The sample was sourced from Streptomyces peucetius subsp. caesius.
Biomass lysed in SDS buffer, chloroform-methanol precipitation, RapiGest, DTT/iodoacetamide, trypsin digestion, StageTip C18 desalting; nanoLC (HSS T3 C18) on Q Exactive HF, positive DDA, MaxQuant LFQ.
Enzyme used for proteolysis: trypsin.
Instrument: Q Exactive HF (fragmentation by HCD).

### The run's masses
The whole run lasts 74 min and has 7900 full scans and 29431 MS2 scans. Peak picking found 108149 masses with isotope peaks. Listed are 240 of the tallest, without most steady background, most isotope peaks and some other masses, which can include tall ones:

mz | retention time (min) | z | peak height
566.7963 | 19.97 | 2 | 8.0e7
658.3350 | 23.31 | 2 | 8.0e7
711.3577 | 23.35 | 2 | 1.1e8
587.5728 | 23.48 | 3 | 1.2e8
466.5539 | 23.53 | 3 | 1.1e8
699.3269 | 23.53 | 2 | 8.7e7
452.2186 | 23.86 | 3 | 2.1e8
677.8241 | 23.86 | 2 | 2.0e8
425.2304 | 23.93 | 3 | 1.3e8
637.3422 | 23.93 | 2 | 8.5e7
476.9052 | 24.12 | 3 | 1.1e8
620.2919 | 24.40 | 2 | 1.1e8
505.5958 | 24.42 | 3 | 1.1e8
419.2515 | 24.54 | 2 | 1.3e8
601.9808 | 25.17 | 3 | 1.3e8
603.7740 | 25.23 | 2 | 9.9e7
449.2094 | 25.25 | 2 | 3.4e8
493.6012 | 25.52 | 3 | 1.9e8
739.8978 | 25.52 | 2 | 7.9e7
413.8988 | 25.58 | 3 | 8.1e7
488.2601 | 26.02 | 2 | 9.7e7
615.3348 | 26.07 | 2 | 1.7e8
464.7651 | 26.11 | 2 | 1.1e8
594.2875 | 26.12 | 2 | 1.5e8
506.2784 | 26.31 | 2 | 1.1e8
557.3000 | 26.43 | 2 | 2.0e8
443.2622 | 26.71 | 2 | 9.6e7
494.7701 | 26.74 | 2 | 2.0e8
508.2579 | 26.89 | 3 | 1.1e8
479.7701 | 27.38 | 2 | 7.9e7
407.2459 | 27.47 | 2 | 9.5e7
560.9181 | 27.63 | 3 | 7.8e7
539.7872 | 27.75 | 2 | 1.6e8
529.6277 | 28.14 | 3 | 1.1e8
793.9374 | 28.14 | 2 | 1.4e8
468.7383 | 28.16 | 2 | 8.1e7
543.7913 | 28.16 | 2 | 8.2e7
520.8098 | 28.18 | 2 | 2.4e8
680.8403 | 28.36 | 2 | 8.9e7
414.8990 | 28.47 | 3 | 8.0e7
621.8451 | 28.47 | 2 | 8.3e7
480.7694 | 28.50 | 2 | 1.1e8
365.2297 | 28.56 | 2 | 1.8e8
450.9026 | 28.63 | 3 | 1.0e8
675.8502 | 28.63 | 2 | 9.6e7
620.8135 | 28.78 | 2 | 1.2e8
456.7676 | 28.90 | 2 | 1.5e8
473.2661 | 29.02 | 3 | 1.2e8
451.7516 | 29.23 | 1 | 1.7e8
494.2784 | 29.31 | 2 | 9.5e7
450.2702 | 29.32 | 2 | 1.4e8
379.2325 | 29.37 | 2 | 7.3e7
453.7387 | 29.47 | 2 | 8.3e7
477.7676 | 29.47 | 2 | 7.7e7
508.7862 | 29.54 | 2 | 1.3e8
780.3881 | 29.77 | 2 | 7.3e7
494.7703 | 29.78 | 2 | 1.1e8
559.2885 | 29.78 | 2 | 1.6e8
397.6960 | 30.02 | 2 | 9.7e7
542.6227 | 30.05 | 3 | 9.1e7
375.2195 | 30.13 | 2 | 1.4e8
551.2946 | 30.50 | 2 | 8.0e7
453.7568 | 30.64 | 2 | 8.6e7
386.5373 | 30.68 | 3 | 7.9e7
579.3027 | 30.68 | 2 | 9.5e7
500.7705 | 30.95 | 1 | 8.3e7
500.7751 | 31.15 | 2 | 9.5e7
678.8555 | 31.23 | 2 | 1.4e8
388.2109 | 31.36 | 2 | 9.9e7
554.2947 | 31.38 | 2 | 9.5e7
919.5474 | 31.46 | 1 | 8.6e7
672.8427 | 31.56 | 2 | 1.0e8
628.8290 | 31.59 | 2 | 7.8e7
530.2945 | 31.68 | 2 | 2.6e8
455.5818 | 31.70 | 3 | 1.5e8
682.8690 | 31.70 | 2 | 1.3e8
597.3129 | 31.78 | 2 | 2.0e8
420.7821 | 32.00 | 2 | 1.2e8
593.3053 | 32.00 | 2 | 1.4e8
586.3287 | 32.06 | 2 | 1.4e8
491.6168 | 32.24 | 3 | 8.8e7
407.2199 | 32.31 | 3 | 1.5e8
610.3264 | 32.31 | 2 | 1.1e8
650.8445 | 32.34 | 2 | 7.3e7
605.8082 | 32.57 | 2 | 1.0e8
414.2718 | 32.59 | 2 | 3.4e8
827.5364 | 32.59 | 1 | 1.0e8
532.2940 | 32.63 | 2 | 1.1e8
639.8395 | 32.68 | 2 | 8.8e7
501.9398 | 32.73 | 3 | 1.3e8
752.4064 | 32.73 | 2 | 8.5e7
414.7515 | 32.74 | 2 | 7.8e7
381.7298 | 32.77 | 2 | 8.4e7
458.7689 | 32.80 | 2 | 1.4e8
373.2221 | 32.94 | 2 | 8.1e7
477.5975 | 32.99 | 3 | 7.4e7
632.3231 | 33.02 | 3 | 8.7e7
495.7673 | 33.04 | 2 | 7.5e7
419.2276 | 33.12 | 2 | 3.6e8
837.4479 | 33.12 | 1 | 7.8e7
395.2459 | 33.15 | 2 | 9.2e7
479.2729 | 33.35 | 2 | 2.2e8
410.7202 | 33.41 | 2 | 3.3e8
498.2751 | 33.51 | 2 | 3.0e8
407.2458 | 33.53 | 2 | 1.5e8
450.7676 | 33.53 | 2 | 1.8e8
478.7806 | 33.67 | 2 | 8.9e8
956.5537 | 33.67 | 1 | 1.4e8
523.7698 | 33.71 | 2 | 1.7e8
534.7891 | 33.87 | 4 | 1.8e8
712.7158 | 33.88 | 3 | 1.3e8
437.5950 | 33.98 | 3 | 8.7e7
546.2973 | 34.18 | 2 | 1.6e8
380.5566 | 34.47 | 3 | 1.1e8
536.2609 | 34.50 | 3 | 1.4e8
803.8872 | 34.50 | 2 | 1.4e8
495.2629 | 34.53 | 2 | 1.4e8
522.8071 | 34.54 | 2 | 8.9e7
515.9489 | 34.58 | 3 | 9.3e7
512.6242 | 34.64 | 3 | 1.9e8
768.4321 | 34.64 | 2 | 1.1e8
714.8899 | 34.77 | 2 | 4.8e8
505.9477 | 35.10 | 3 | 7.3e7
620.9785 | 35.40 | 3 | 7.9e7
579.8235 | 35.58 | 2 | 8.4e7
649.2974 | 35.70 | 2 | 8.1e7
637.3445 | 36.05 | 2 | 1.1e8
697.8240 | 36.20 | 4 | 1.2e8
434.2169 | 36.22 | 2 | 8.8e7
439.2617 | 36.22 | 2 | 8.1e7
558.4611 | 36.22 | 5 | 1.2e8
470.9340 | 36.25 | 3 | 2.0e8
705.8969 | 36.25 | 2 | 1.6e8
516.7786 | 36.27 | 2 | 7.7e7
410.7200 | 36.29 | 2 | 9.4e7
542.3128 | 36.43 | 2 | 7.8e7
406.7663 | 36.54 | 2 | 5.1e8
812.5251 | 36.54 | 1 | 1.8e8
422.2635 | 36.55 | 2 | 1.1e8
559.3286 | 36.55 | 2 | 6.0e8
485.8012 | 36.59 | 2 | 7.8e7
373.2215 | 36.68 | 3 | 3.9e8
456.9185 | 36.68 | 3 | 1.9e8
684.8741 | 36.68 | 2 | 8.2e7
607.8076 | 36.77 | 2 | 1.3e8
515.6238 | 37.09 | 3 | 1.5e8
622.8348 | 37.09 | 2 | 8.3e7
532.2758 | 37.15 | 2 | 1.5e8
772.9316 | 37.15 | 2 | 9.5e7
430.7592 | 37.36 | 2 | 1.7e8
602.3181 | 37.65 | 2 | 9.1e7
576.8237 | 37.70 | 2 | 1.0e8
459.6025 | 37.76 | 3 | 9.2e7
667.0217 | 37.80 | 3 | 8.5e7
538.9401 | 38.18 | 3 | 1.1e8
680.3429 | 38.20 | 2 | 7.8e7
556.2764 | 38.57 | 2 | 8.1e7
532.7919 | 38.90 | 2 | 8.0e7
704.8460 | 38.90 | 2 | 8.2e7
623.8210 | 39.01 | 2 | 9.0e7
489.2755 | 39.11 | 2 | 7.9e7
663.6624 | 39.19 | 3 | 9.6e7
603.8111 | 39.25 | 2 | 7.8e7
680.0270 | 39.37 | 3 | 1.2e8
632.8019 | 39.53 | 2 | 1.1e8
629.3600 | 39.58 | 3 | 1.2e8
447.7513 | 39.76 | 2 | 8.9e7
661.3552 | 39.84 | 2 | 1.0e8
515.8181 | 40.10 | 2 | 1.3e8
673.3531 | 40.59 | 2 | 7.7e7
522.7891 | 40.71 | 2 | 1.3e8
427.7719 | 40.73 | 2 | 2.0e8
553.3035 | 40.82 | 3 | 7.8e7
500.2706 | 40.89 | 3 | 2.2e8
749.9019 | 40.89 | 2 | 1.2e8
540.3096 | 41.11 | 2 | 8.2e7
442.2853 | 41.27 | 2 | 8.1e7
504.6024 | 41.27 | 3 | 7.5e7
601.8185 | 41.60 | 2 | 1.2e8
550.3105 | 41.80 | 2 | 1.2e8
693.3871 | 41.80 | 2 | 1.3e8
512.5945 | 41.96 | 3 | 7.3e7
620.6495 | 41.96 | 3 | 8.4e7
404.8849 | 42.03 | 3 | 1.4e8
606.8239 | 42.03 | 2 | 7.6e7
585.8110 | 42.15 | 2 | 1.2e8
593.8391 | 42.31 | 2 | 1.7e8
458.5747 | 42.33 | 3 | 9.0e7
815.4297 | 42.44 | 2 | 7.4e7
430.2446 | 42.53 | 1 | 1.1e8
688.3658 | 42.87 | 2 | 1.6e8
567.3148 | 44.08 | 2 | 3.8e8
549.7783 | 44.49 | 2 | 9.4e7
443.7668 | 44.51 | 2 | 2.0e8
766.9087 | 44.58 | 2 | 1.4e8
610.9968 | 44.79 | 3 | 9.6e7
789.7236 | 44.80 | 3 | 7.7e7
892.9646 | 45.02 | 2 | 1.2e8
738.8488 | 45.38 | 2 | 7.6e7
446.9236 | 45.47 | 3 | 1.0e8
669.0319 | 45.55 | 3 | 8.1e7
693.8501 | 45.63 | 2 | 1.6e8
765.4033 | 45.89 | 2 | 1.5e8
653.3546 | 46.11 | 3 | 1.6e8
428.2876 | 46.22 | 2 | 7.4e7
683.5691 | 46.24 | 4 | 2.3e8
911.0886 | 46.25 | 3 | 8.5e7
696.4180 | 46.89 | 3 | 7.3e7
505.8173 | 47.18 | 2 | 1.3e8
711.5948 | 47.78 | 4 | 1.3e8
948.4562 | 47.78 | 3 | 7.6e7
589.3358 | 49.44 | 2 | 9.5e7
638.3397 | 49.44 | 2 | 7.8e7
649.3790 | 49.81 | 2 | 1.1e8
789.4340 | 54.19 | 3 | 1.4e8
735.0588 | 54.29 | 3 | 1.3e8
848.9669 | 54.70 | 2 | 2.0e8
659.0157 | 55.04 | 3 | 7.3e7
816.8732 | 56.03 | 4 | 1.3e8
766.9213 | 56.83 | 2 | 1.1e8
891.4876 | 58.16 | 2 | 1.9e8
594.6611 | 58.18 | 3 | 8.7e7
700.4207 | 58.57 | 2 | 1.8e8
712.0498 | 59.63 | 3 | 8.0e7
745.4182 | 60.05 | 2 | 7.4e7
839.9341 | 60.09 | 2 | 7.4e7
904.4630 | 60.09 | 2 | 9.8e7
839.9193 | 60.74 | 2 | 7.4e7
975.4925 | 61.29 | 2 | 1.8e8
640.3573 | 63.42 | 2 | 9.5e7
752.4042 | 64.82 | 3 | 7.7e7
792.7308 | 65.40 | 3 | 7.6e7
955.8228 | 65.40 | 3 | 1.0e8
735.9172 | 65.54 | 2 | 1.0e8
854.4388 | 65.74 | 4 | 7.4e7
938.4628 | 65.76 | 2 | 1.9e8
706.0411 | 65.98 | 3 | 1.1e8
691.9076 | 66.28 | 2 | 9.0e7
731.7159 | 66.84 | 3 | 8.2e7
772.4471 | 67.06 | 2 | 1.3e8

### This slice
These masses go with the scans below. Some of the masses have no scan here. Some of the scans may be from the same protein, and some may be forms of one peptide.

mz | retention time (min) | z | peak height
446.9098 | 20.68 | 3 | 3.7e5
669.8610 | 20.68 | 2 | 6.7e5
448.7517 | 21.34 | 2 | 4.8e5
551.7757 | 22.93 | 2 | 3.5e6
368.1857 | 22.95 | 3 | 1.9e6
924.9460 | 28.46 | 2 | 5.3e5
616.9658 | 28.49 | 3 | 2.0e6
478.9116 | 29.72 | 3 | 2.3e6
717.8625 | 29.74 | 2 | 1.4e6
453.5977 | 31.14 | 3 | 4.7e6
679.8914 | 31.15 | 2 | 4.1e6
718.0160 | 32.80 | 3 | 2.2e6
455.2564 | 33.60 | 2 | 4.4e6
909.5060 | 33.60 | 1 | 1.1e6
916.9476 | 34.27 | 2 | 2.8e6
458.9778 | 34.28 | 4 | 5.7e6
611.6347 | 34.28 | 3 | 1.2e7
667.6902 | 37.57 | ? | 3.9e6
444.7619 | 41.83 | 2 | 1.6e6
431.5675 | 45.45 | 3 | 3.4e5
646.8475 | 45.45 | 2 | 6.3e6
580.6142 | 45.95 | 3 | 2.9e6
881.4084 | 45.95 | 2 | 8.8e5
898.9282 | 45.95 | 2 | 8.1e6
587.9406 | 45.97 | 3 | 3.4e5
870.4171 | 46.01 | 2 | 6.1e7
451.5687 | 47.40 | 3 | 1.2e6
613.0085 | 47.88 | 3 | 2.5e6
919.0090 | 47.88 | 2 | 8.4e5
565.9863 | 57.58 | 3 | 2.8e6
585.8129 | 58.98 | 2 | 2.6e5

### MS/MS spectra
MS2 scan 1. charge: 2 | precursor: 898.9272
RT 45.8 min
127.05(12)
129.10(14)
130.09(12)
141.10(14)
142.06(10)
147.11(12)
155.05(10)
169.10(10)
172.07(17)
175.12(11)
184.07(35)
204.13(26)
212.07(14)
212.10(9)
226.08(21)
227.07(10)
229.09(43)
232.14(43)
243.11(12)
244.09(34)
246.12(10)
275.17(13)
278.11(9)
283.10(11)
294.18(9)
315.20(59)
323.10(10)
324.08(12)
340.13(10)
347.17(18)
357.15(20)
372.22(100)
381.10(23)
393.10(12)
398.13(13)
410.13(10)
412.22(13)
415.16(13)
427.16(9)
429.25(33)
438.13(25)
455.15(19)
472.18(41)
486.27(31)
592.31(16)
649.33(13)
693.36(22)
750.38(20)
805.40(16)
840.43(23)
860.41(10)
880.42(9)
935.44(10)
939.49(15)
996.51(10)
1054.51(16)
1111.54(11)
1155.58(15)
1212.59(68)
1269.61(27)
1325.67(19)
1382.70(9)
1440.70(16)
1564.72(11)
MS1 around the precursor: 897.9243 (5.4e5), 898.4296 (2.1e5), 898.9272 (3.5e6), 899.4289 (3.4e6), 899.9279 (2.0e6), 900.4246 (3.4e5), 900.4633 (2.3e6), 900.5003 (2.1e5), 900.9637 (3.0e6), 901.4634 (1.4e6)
Best candidate: (+57.02)-GNQDLGTDVFTYNPAK
ID confidence: 50%
Other contenders: other, probability 50%
What each peak is: 147.11 -> y1, 315.20 -> y3, 429.25 -> y4, 592.31 -> y5, 693.36 -> y6, 840.43 -> y7, 939.49 -> y8, 1054.51 -> y9, 1155.58 -> y10, 1212.59 -> y11, 1325.67 -> y12, 1440.70 -> y13, 229.09 -> b2, 357.15 -> b3, 472.18 -> b4, 129.10 -> y1-H2O, 130.09 -> y1-NH3, 412.22 -> y4-NH3, 212.07 -> b2-NH3, 340.13 -> b3-NH3, 455.15 -> b4-NH3

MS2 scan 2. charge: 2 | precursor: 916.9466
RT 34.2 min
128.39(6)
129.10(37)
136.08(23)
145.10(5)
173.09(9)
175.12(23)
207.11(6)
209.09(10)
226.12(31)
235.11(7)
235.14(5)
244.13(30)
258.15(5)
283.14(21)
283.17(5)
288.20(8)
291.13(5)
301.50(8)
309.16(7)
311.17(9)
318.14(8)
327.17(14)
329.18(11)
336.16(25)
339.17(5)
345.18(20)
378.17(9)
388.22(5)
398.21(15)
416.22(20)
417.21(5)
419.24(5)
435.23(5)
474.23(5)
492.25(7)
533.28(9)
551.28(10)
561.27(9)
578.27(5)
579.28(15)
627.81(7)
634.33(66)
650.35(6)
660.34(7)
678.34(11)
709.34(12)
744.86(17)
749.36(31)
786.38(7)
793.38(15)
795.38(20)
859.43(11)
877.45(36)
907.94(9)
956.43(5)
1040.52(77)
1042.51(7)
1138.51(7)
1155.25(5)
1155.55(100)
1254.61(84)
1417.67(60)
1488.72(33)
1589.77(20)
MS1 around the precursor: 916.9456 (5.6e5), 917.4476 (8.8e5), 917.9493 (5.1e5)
Best candidate: DKTAYVDYKDTNMLR
ID confidence: 99%
What each peak is: 175.12 -> y1, 288.20 -> y2, 419.24 -> y3, 533.28 -> y4, 634.33 -> y5, 749.36 -> y6, 877.45 -> y7, 1040.52 -> y8, 1155.55 -> y9, 578.27 -> y9++, 1254.61 -> y10, 627.81 -> y10++, 1417.67 -> y11, 709.34 -> y11++, 1488.72 -> y12, 744.86 -> y12++, 1589.77 -> y13, 795.38 -> y13++, 859.43 -> y14++, 244.13 -> b2, 345.18 -> b3, 416.22 -> b4, 579.28 -> b5, 678.34 -> b6, 793.38 -> b7, 956.43 -> b8, 1138.51 -> y9-NH3, 786.38 -> y13-H2O++, 226.12 -> b2-H2O, 327.17 -> b3-H2O, 398.21 -> b4-H2O, 561.27 -> b5-H2O, 660.34 -> b6-H2O, 388.22 -> a4, 551.28 -> a5, 650.35 -> a6, 907.94 -> precursor-H2O++, 145.10 -> internal TA-CO, 173.09 -> internal TA, 207.11 -> internal AY-CO, 235.11 -> internal AY, 318.14 -> internal TAY-H2O, 336.16 -> internal TAY, 378.17 -> internal YVD, 136.08 -> immonium Y

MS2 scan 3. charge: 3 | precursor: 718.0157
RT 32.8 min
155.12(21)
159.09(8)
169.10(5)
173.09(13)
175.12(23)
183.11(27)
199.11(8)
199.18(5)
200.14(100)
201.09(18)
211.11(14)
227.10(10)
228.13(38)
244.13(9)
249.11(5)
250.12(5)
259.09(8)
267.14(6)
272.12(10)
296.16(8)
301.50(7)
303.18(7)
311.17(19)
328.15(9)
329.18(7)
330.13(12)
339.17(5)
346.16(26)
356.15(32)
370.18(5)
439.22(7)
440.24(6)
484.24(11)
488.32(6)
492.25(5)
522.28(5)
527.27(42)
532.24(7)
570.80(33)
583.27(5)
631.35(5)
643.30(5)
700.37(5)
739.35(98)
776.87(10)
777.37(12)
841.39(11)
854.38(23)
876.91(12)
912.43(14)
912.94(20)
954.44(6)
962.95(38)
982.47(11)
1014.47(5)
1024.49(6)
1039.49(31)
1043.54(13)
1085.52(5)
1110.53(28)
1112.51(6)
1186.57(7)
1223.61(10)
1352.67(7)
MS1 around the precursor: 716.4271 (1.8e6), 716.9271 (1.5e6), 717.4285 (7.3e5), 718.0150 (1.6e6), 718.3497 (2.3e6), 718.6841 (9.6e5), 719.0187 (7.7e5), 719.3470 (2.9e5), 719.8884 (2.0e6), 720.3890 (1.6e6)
Best candidate: NLTAAEAEELAGKDPDSHQR
ID confidence: 99%
What each peak is: 175.12 -> y1, 303.18 -> y2, 440.24 -> y3, 527.27 -> y4, 739.35 -> y6, 370.18 -> y6++, 854.38 -> y7, 982.47 -> y8, 1039.49 -> y9, 1110.53 -> y10, 1223.61 -> y11, 1352.67 -> y12, 776.87 -> y14++, 841.39 -> y15++, 876.91 -> y16++, 912.43 -> y17++, 962.95 -> y18++, 228.13 -> b2, 329.18 -> b3, 954.44 -> y18-NH3++, 211.11 -> b2-NH3, 311.17 -> b3-H2O, 583.27 -> b6-NH3, 1024.49 -> b10-H2O, 200.14 -> a2, 173.09 -> internal TA, 201.09 -> internal AE, 244.13 -> internal KD, 259.09 -> internal EE, 272.12 -> internal AAE, 330.13 -> internal EAE, 777.37 -> y14++ 13C, 912.94 -> y17++ 13C

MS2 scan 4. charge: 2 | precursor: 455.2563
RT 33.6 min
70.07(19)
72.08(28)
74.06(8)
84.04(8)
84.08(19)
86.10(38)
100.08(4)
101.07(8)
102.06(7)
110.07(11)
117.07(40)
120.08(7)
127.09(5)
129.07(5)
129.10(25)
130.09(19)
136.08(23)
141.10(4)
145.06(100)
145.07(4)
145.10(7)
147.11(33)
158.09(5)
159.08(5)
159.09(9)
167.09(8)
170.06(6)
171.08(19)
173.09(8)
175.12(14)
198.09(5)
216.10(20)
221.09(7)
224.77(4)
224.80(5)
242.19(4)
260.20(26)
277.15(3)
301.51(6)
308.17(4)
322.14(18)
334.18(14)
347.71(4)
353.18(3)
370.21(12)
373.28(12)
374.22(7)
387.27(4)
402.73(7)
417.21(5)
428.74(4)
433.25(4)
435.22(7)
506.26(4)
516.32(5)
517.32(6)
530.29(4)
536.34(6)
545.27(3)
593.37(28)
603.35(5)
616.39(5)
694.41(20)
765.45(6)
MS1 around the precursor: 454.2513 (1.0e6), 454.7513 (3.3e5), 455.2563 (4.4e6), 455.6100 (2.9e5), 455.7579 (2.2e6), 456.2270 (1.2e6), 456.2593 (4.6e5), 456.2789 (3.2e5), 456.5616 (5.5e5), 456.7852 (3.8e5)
Best candidate: SGATGYLLK
ID confidence: 99%
What each peak is: 147.11 -> y1, 260.20 -> y2, 373.28 -> y3, 536.34 -> y4, 593.37 -> y5, 694.41 -> y6, 347.71 -> y6++, 765.45 -> y7, 145.06 -> b2, 216.10 -> b3, 129.10 -> y1-H2O, 130.09 -> y1-NH3, 242.19 -> y2-H2O, 374.22 -> y7-H2O++, 402.73 -> y8-H2O++, 198.09 -> b3-H2O, 117.07 -> a2, 101.07 -> internal GA-CO, 129.07 -> internal GA, 145.10 -> internal AT-CO, 159.08 -> internal TG, 173.09 -> internal AT, 221.09 -> internal GY, 277.15 -> internal YL, 322.14 -> internal TGY, 334.18 -> internal GYL, 435.22 -> internal TGYL, 74.06 -> immonium T, 84.08 -> immonium K-NH3, 86.10 -> immonium L/I, 136.08 -> immonium Y

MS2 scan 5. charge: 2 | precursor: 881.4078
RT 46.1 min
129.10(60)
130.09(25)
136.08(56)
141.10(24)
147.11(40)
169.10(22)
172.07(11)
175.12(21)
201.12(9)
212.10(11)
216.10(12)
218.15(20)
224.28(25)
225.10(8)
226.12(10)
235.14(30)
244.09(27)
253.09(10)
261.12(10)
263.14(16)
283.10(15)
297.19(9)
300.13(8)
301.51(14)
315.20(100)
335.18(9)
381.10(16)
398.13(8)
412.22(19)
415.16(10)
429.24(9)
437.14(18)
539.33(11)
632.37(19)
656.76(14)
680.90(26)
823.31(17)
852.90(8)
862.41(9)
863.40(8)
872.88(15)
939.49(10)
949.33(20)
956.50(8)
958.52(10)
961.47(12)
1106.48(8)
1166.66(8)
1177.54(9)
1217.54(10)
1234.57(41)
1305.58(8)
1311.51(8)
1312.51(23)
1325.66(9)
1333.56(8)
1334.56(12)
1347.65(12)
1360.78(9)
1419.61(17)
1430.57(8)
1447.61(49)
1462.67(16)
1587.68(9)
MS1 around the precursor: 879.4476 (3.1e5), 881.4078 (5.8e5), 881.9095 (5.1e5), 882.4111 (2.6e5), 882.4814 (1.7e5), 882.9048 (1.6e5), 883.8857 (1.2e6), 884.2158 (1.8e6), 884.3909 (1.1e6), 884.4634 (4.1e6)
Best candidate: GNQDLGTDVFTYNPAK with a sodium ion in place of a proton (+21.982 Da); the site is not settled
ID confidence: 90%
What each peak is: 147.11 -> y1, 218.15 -> y2, 315.20 -> y3, 429.24 -> y4, 939.49 -> y8, 1177.54 -> y10, 1234.57 -> y11, 1347.65 -> y12, 1462.67 -> y13, 852.90 -> y15++, 172.07 -> b2, 300.13 -> b3, 415.16 -> b4, 823.31 -> b8, 1333.56 -> b12, 1447.61 -> b13, 129.10 -> y1-H2O, 130.09 -> y1-NH3, 201.12 -> y2-NH3, 297.19 -> y3-H2O, 412.22 -> y4-NH3, 1217.54 -> y11-NH3, 283.10 -> b3-NH3, 398.13 -> b4-NH3, 1430.57 -> b13-NH3, 1305.58 -> a12, 1419.61 -> a13, 872.88 -> precursor-NH3++, 141.10 -> internal PA-CO, 169.10 -> internal PA, 212.10 -> internal NP, 216.10 -> internal QD-CO, 244.09 -> internal QD, 136.08 -> immonium Y, 1334.56 -> b12 13C

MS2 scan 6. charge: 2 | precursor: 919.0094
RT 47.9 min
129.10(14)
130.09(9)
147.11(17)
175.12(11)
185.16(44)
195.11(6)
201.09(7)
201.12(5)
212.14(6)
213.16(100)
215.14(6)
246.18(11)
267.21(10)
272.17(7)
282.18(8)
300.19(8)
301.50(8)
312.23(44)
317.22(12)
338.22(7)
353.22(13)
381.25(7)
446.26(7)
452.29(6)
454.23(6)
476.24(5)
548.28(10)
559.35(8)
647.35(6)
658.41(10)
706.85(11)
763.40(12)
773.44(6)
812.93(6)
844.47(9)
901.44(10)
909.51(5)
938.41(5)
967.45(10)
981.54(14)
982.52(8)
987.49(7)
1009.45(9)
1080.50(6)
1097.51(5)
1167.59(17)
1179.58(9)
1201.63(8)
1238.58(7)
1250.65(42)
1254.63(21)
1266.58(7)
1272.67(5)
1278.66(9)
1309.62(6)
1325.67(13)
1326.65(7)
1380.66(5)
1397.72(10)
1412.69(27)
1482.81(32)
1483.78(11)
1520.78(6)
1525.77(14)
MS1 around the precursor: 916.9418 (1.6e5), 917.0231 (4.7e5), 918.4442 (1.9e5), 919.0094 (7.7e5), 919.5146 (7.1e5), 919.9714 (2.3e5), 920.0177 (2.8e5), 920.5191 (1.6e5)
Best candidate: VLVLSASGEHADVLEAVK
ID confidence: 99%
What each peak is: 147.11 -> y1, 246.18 -> y2, 317.22 -> y3, 446.26 -> y4, 559.35 -> y5, 658.41 -> y6, 773.44 -> y7, 844.47 -> y8, 981.54 -> y9, 1167.59 -> y11, 1254.63 -> y12, 1325.67 -> y13, 1412.69 -> y14, 706.85 -> y14++, 1525.77 -> y15, 763.40 -> y15++, 812.93 -> y16++, 213.16 -> b2, 312.23 -> b3, 1179.58 -> b12, 1278.66 -> b13, 1520.78 -> b15, 129.10 -> y1-H2O, 130.09 -> y1-NH3, 300.19 -> y3-NH3, 185.16 -> a2, 201.09 -> internal EA, 201.12 -> internal LS

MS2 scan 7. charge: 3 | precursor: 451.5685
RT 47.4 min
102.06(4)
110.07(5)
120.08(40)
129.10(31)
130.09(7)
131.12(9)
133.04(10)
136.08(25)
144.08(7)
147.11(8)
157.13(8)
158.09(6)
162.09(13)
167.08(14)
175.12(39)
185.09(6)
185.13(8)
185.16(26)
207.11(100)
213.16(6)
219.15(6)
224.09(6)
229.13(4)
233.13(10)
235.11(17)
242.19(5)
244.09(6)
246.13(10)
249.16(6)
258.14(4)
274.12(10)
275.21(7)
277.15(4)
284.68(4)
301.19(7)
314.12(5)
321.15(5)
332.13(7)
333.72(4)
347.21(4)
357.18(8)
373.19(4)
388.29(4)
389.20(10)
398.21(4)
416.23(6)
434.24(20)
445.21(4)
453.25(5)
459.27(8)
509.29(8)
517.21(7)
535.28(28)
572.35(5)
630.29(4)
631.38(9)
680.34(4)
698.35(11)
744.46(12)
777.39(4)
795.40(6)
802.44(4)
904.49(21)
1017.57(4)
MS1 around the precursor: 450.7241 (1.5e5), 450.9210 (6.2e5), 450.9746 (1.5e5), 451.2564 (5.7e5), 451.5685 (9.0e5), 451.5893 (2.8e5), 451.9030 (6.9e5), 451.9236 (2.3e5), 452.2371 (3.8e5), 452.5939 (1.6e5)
Best candidate: EMALLPYTSTAR
ID confidence: 99%
What each peak is: 175.12 -> y1, 347.21 -> y3, 434.24 -> y4, 535.28 -> y5, 698.35 -> y6, 795.40 -> y7, 398.21 -> y7++, 332.13 -> b3, 445.21 -> b4, 158.09 -> y1-NH3, 229.13 -> y2-NH3, 416.23 -> y4-H2O, 680.34 -> y6-H2O, 777.39 -> y7-H2O, 389.20 -> y7-H2O++, 314.12 -> b3-H2O, 102.06 -> a1, 136.08 -> immonium Y
Looks chimeric with: SFVLC(+57.02)LNEIKK [z=3] - 147.11 -> y1, 235.11 -> b2, 275.21 -> y2, 388.29 -> y3, 744.46 -> y6, 904.49 -> y7, 1017.57 -> y8

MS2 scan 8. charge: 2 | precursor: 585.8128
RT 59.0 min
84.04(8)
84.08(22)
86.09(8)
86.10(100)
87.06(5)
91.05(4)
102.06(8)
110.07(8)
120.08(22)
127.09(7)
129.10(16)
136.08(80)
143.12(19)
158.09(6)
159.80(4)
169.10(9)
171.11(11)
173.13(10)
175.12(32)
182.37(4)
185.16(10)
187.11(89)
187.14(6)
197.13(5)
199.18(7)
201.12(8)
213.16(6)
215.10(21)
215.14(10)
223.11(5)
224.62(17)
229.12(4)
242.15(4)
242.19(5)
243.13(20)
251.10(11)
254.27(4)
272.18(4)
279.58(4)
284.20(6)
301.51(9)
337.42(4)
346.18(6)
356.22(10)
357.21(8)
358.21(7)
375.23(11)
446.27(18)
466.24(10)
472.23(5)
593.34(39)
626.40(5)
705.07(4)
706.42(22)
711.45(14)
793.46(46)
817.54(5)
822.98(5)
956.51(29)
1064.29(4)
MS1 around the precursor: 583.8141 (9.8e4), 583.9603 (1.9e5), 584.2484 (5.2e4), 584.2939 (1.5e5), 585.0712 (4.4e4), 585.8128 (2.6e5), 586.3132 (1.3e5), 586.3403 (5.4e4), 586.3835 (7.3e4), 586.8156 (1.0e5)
Best candidate: DVYSLFATVR
ID confidence: 99%
What each peak is: 175.12 -> y1, 375.23 -> y3, 446.27 -> y4, 593.34 -> y5, 706.42 -> y6, 793.46 -> y7, 956.51 -> y8, 215.10 -> b2, 158.09 -> y1-NH3, 358.21 -> y3-NH3, 187.11 -> a2, 173.13 -> internal SL-CO, 201.12 -> internal SL, 223.11 -> internal YS-CO, 251.10 -> internal YS, 86.10 -> immonium L/I, 120.08 -> immonium F, 136.08 -> immonium Y

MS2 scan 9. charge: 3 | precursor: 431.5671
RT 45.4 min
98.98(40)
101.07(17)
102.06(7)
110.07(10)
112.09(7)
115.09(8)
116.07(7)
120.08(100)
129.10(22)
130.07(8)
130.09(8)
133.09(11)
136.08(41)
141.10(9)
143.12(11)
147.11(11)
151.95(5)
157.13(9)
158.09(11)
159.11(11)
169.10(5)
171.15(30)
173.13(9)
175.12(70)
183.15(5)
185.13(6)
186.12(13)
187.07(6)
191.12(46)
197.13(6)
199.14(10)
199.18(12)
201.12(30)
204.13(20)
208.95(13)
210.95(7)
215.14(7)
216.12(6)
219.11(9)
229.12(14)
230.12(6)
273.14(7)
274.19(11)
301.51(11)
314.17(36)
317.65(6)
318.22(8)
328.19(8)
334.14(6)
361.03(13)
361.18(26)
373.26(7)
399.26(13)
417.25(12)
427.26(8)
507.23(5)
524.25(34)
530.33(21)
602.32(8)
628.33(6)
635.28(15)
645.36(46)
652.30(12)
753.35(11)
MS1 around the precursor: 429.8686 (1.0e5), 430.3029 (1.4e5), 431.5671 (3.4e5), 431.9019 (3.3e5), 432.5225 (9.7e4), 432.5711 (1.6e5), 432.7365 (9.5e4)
Best candidate: VVDILTQYGER
ID confidence: 99%
What each peak is: 175.12 -> y1, 361.18 -> y3, 524.25 -> y4, 652.30 -> y5, 753.35 -> y6, 199.14 -> b2, 314.17 -> b3, 427.26 -> b4, 158.09 -> y1-NH3, 635.28 -> y5-NH3, 317.65 -> y5-H2O++, 171.15 -> a2, 399.26 -> a4, 328.19 -> internal VDI, 101.07 -> immonium Q, 102.06 -> immonium E, 112.09 -> immonium R-NH3, 136.08 -> immonium Y

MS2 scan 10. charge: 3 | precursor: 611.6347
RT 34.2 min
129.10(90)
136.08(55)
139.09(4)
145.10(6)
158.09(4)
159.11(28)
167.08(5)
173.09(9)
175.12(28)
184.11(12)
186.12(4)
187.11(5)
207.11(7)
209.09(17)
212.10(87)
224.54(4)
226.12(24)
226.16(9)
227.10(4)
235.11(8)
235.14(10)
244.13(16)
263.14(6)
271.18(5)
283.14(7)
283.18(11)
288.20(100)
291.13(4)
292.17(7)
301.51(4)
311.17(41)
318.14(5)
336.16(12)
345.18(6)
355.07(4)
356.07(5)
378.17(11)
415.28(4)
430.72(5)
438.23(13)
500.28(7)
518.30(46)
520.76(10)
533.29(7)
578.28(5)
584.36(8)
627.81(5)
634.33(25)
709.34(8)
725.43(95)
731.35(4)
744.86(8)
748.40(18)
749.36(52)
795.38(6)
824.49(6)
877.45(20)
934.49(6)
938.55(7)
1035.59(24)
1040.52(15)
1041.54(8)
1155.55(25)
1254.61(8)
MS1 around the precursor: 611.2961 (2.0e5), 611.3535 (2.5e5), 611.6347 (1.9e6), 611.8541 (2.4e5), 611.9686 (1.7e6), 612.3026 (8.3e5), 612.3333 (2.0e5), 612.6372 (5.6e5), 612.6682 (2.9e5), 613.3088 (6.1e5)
Same neutral mass as scan 2, at another charge and at about the same time. Shared peaks include that scan's y8, y9, y9++, y10, y10++, y11++, y12++ and y13++.
Best candidate: DKTAYVDYKDTNMLR
ID confidence: 99%
What each peak is: 175.12 -> y1, 288.20 -> y2, 533.29 -> y4, 634.33 -> y5, 749.36 -> y6, 877.45 -> y7, 1040.52 -> y8, 520.76 -> y8++, 1155.55 -> y9, 578.28 -> y9++, 1254.61 -> y10, 627.81 -> y10++, 709.34 -> y11++, 744.86 -> y12++, 795.38 -> y13++, 244.13 -> b2, 345.18 -> b3, 173.09 -> b3++, 158.09 -> y1-NH3, 271.18 -> y2-NH3, 731.35 -> y6-H2O, 430.72 -> y7-NH3++, 226.12 -> b2-H2O, 227.10 -> b2-NH3, 207.11 -> internal AY-CO, 235.11 -> internal AY, 235.14 -> internal YV-CO, 263.14 -> internal YV, 292.17 -> internal YK, 318.14 -> internal TAY-H2O, 336.16 -> internal TAY, 378.17 -> internal YVD, 136.08 -> immonium Y

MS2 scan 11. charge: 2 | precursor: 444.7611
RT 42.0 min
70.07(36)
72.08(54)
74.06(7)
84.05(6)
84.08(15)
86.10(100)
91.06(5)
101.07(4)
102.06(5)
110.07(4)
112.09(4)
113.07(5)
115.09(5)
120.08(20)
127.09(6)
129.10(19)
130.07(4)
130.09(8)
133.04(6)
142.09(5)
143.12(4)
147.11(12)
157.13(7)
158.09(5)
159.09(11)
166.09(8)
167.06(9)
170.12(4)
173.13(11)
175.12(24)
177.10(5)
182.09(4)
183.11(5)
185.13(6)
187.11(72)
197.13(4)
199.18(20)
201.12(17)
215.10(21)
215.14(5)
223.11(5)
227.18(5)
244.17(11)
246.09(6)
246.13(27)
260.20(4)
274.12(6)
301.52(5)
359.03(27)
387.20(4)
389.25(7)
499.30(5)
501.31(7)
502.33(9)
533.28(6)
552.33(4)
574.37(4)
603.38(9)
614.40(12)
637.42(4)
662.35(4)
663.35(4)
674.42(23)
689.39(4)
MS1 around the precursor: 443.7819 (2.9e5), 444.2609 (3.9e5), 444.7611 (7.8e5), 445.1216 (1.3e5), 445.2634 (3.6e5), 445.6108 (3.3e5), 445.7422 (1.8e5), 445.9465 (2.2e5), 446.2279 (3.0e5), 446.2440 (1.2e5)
Best candidate: DVATLLTR
ID confidence: 99%
What each peak is: 175.12 -> y1, 389.25 -> y3, 502.33 -> y4, 603.38 -> y5, 674.42 -> y6, 215.10 -> b2, 158.09 -> y1-NH3, 187.11 -> a2, 197.13 -> internal TL-H2O, 199.18 -> internal LL-CO, 215.14 -> internal TL, 227.18 -> internal LL, 72.08 -> immonium V, 74.06 -> immonium T, 86.10 -> immonium L/I, 112.09 -> immonium R-NH3

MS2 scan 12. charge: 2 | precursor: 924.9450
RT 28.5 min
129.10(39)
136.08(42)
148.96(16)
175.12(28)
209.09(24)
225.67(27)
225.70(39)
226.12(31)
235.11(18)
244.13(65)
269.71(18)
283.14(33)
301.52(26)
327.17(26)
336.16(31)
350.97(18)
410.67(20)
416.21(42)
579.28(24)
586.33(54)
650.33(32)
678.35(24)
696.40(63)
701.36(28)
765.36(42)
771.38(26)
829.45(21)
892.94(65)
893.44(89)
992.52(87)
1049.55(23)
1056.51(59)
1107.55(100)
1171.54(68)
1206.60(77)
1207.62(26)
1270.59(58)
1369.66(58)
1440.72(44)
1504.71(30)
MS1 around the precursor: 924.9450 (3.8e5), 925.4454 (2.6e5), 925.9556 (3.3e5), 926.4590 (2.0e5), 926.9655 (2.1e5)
Against scan 10, the neutral mass is about 15.99 Da heavier. Recurring here: that scan's b2 and y1. Shifted by that mass: scan 10's y5 to 650.33, y6 to 765.36, y7 to 893.44, y8 to 1056.51, y9 to 1171.54.
Best candidate: DKTAYVDYKDTNM(+15.99)LR
ID confidence: 99%
What each peak is: 175.12 -> y1, 650.33 -> y5, 765.36 -> y6, 893.44 -> y7, 1056.51 -> y8, 1171.54 -> y9, 1270.59 -> y10, 1504.71 -> y12, 244.13 -> b2, 416.21 -> b4, 579.28 -> b5, 678.35 -> b6, 586.33 -> y5-CH4SO, 701.36 -> y6-CH4SO, 992.52 -> y8-CH4SO, 1107.55 -> y9-CH4SO, 1206.60 -> y10-CH4SO, 1440.72 -> y12-CH4SO, 226.12 -> b2-H2O, 327.17 -> b3-H2O, 235.11 -> internal AY, 336.16 -> internal TAY, 136.08 -> immonium Y

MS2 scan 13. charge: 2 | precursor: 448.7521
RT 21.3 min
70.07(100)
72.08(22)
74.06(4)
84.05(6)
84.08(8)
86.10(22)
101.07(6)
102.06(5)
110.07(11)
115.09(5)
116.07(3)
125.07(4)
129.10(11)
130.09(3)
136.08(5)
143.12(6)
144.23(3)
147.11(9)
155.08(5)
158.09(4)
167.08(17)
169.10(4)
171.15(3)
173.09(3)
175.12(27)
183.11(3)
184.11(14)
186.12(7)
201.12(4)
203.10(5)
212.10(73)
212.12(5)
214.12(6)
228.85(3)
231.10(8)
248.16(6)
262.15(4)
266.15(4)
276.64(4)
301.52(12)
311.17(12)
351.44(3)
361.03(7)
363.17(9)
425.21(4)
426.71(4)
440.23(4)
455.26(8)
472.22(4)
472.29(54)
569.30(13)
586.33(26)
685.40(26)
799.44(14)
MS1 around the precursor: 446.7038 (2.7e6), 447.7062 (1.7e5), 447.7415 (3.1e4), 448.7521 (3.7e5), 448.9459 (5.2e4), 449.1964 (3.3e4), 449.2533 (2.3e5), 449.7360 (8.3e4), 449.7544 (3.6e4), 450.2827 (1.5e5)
Best candidate: PNVNPTVR
ID confidence: 99%
What each peak is: 175.12 -> y1, 472.29 -> y4, 586.33 -> y5, 685.40 -> y6, 799.44 -> y7, 212.10 -> b2, 311.17 -> b3, 425.21 -> b4, 158.09 -> y1-NH3, 455.26 -> y4-NH3, 569.30 -> y5-NH3, 184.11 -> a2, 183.11 -> internal TV-H2O, 186.12 -> internal NV-CO, 201.12 -> internal TV, 214.12 -> internal NV, 70.07 -> immonium P, 72.08 -> immonium V, 74.06 -> immonium T

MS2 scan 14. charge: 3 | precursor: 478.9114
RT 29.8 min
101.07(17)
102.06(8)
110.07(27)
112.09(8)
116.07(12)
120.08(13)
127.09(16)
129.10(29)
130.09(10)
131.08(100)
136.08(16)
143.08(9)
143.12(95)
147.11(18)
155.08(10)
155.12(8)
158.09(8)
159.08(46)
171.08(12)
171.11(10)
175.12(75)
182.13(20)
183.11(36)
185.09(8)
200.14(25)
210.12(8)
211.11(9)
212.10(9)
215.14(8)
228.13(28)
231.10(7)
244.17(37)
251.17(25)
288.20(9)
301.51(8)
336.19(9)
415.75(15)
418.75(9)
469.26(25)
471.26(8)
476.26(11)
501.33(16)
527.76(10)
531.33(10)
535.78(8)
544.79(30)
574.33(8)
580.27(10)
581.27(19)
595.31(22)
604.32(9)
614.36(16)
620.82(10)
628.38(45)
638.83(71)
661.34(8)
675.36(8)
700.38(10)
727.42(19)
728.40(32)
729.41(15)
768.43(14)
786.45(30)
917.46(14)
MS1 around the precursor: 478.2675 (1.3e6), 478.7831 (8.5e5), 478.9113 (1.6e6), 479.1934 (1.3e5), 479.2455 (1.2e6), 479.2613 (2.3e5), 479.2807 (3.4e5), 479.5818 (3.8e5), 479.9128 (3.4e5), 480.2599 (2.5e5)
Best candidate: SASTEELTDAVRR
ID confidence: 99%
What each peak is: 175.12 -> y1, 501.33 -> y4, 251.17 -> y4++, 415.75 -> y7++, 544.79 -> y9++, 595.31 -> y10++, 638.83 -> y11++, 159.08 -> b2, 158.09 -> y1-NH3, 700.38 -> y6-NH3, 471.26 -> y8-H2O++, 535.78 -> y9-H2O++, 131.08 -> a2, 102.06 -> immonium E, 112.09 -> immonium R-NH3
Looks chimeric with: IGPIHNQAQAVMR [z=3] - 171.11 -> b2, 476.26 -> y4, 604.32 -> y5, 675.36 -> y6, 917.46 -> y8

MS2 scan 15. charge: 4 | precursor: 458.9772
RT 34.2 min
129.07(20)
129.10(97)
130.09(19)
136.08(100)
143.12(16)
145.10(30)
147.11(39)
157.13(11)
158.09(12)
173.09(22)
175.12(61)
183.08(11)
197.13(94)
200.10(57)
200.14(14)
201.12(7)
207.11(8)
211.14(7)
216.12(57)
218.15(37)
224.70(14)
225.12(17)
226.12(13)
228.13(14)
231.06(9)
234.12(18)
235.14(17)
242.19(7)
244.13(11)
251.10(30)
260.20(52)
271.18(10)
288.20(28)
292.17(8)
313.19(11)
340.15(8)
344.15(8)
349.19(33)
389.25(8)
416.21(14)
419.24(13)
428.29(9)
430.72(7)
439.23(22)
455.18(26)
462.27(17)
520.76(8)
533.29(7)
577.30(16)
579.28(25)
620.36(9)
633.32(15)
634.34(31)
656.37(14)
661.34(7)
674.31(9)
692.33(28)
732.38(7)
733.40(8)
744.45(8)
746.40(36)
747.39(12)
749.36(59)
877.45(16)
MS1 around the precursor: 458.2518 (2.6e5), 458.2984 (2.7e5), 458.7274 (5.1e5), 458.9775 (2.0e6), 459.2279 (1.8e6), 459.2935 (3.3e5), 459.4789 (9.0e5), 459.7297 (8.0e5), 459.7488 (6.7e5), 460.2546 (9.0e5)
The same neutral mass as scan 2, at another charge and at about the same time. The peaks in common include scan 2's b5, y1, y2, y3, y4, y5, y6 and y7.
Best candidate: DKTAYVDYKDTNMLR
ID confidence: 99%
What each peak is: 175.12 -> y1, 288.20 -> y2, 419.24 -> y3, 533.29 -> y4, 634.34 -> y5, 749.36 -> y6, 877.45 -> y7, 439.23 -> y7++, 520.76 -> y8++, 244.13 -> b2, 173.09 -> b3++, 416.21 -> b4, 579.28 -> b5, 158.09 -> y1-NH3, 271.18 -> y2-NH3, 430.72 -> y7-NH3++, 226.12 -> b2-H2O, 136.08 -> immonium Y

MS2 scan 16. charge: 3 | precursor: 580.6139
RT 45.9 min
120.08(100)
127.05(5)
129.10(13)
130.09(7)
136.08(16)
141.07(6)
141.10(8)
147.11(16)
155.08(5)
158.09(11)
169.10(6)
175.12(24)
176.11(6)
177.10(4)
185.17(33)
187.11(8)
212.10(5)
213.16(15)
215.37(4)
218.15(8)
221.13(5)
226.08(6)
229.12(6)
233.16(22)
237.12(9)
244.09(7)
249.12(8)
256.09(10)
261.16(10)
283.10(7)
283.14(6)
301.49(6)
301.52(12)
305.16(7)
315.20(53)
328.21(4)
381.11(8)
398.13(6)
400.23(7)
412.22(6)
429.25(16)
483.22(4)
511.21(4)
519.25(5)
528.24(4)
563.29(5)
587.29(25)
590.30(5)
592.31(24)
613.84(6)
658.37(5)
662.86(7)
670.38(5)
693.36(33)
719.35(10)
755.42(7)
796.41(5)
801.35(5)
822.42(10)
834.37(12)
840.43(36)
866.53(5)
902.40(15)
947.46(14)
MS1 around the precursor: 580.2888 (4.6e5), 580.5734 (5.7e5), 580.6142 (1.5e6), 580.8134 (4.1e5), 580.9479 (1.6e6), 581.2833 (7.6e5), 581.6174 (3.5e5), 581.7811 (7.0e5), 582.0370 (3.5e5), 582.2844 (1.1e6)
Compared with scan 5, this peptide measures about 21.98 Da lighter. Shared peaks include that scan's y1, y2, y3 and y4.
Best candidate: GNQDLGTDVFTYNPAK
ID confidence: 99%
What each peak is: 147.11 -> y1, 218.15 -> y2, 315.20 -> y3, 429.25 -> y4, 592.31 -> y5, 693.36 -> y6, 840.43 -> y7, 528.24 -> b5, 129.10 -> y1-H2O, 130.09 -> y1-NH3, 412.22 -> y4-NH3, 822.42 -> y7-H2O, 519.25 -> y9-NH3++, 283.10 -> b3-NH3, 398.13 -> b4-NH3, 511.21 -> b5-NH3, 141.10 -> internal PA-CO, 169.10 -> internal PA, 212.10 -> internal NP, 221.13 -> internal FT-CO, 229.12 -> internal DL, 244.09 -> internal QD, 249.12 -> internal FT, 283.14 -> internal NPA, 120.08 -> immonium F, 136.08 -> immonium Y

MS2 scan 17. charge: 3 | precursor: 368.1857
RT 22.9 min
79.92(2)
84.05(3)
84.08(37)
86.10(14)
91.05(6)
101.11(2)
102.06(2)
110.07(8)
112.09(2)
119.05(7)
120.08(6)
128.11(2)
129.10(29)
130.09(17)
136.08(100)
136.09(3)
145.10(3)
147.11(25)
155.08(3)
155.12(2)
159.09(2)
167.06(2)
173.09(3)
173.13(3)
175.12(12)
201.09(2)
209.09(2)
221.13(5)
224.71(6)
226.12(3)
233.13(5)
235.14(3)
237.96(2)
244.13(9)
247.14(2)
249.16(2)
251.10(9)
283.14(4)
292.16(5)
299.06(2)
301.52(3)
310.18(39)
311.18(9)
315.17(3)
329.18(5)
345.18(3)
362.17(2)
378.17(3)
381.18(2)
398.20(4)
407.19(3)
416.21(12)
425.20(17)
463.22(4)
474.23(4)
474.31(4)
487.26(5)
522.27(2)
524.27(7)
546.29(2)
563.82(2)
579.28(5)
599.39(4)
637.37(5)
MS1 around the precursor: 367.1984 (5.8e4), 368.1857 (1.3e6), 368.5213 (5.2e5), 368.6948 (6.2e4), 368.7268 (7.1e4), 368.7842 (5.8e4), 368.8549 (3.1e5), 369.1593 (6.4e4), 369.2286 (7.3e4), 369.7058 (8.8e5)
Relative to scan 2, the neutral mass is about 730.34 Da lighter. Shared peaks include scan 2's b2, b3, b4 and b5. Moved by the same mass: scan 2's y7 to 147.11 (y1 here), y8 to 310.18 (y2 here), y9 to 425.20 (y3 here), y10 to 524.27 (y4 here).
Best candidate: DKTAYVDYK
ID confidence: 99%
What each peak is: 147.11 -> y1, 310.18 -> y2, 425.20 -> y3, 524.27 -> y4, 244.13 -> b2, 345.18 -> b3, 173.09 -> b3++, 416.21 -> b4, 579.28 -> b5, 129.10 -> y1-H2O, 130.09 -> y1-NH3, 292.16 -> y2-H2O, 407.19 -> y3-H2O, 226.12 -> b2-H2O, 398.20 -> b4-H2O, 378.17 -> internal YVD, 84.08 -> immonium K-NH3, 101.11 -> immonium K, 136.08 -> immonium Y

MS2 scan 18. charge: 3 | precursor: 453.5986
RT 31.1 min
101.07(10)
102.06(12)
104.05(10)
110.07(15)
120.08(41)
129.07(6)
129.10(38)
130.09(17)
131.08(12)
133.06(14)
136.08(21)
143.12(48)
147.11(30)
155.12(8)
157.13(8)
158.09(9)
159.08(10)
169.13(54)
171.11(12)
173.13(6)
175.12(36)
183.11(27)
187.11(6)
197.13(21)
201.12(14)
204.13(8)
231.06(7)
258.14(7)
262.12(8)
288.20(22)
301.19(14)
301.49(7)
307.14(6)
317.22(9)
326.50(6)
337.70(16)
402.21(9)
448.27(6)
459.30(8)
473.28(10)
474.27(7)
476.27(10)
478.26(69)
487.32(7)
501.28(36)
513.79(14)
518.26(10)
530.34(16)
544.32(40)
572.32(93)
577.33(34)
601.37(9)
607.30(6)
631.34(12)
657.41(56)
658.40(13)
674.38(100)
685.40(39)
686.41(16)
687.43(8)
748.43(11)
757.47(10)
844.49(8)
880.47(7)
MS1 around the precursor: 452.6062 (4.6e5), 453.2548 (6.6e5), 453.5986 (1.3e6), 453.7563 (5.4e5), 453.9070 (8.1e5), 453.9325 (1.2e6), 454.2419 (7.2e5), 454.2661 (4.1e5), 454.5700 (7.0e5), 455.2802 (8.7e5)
Best candidate: RSGTVALPVTTTR
ID confidence: 99%
What each peak is: 175.12 -> y1, 478.26 -> y4, 577.33 -> y5, 674.38 -> y6, 337.70 -> y6++, 402.21 -> b4, 501.28 -> b5, 572.32 -> b6, 685.40 -> b7, 158.09 -> y1-NH3, 473.28 -> a5, 544.32 -> a6, 657.41 -> a7, 258.14 -> internal GTV

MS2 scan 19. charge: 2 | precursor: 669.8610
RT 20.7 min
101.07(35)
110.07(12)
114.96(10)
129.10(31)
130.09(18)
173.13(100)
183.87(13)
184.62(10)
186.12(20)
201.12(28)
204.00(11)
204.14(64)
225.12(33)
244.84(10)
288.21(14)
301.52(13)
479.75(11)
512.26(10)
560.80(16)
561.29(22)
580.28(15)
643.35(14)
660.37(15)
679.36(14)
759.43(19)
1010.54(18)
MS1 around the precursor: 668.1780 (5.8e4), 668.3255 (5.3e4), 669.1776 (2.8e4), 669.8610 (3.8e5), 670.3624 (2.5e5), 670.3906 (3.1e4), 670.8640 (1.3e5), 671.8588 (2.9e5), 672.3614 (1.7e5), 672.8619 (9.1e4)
Best candidate: TVQNHVQNTLGK
ID confidence: 90%
What each peak is: 204.14 -> y2, 660.37 -> y6, 759.43 -> y7, 1010.54 -> y9, 201.12 -> b2, 580.28 -> b5, 679.36 -> b6, 129.10 -> y1-H2O, 130.09 -> y1-NH3, 186.12 -> y2-H2O, 643.35 -> y6-NH3, 560.80 -> y10-H2O++, 561.29 -> y10-NH3++, 173.13 -> a2, 101.07 -> immonium Q, 110.07 -> immonium H

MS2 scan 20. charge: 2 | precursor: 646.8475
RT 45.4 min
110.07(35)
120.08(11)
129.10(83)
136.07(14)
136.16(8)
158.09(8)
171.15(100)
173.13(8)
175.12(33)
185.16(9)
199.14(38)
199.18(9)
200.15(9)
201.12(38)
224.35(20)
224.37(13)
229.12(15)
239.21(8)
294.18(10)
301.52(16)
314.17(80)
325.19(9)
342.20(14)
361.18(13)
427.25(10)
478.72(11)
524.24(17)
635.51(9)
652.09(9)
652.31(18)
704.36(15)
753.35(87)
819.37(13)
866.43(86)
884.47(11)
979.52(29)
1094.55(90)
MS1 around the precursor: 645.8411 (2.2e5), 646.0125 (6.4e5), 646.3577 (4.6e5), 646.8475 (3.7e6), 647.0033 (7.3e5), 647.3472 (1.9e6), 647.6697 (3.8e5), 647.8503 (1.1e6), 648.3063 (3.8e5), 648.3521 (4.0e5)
Same neutral mass as scan 9, at another charge and at about the same time. Recurring here: scan 9's b2, b3, b4, y1, y3, y4, y5 and y6.
Best candidate: VVDILTQYGER
ID confidence: 99%
What each peak is: 175.12 -> y1, 361.18 -> y3, 524.24 -> y4, 652.31 -> y5, 753.35 -> y6, 866.43 -> y7, 979.52 -> y8, 1094.55 -> y9, 199.14 -> b2, 314.17 -> b3, 427.25 -> b4, 158.09 -> y1-NH3, 171.15 -> a2, 201.12 -> internal DI-CO, 229.12 -> internal DI, 342.20 -> internal DIL, 136.07 -> immonium Y

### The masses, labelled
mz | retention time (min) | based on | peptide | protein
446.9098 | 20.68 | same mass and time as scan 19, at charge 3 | TVQNHVQNTLGK | Response regulator transcription factor (A0ABY6I4J2)
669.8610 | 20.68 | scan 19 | TVQNHVQNTLGK | Response regulator transcription factor (A0ABY6I4J2)
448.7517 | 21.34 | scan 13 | PNVNPTVR | -
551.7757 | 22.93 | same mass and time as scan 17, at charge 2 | DKTAYVDYK | rpsR
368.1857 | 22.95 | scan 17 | DKTAYVDYK | rpsR
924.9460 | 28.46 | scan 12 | DKTAYVDYKDTNM(+15.99)LR | rpsR
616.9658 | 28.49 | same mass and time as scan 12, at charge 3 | DKTAYVDYKDTNM(+15.99)LR | rpsR
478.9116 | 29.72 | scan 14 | SASTEELTDAVRR | Response regulator transcription factor (A0ABY6I4J2)
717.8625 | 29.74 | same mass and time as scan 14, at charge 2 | SASTEELTDAVRR | Response regulator transcription factor (A0ABY6I4J2)
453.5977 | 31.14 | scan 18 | RSGTVALPVTTTR | -
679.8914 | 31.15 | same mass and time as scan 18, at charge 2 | RSGTVALPVTTTR | -
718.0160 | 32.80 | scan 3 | NLTAAEAEELAGKDPDSHQR | -
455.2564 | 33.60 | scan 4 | SGATGYLLK | Response regulator transcription factor (A0ABY6I4J2)
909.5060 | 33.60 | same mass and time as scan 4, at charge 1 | SGATGYLLK | Response regulator transcription factor (A0ABY6I4J2)
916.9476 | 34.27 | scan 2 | DKTAYVDYKDTNMLR | rpsR
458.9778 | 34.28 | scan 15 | DKTAYVDYKDTNMLR | rpsR
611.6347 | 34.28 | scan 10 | DKTAYVDYKDTNMLR | rpsR
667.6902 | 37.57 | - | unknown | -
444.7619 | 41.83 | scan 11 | DVATLLTR | -
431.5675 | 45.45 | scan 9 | VVDILTQYGER | -
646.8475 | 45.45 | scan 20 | VVDILTQYGER | -
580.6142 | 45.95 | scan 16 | GNQDLGTDVFTYNPAK | -
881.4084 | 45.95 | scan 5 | GNQDLGTDVFTYNPAK, carrying a sodium ion in place of a proton (+21.982 Da) at an undetermined site | -
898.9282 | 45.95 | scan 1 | (+57.02)-GNQDLGTDVFTYNPAK (uncertain) | -
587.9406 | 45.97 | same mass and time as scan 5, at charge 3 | GNQDLGTDVFTYNPAK and a sodium ion in place of a proton (+21.982 Da), position not fixed by the fragments | -
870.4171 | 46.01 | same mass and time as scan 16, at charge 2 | GNQDLGTDVFTYNPAK | -
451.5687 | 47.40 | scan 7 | EMALLPYTSTAR | rpsR
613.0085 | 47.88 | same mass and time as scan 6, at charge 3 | VLVLSASGEHADVLEAVK | Response regulator transcription factor (A0ABY6I4J2)
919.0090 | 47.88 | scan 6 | VLVLSASGEHADVLEAVK | Response regulator transcription factor (A0ABY6I4J2)
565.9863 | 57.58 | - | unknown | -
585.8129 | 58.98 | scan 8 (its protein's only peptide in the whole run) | DVYSLFATVR | MarP family serine protease (A0ABY6IHV7) (rests on one peptide)

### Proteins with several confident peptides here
- Scans 2, 7, 10, 12, 15 and 17: 3 peptides of Small ribosomal subunit protein bS18 (rpsR, A0ABY6I8E0). These scans cover residues 19-33 and 67-78 of its 78 residues.
- Scans 4, 6, 14 and 19: 4 peptides of Response regulator transcription factor (OGH68_09290, A0ABY6I4J2). These scans cover residues 82-121 and 192-203 of its 224 residues.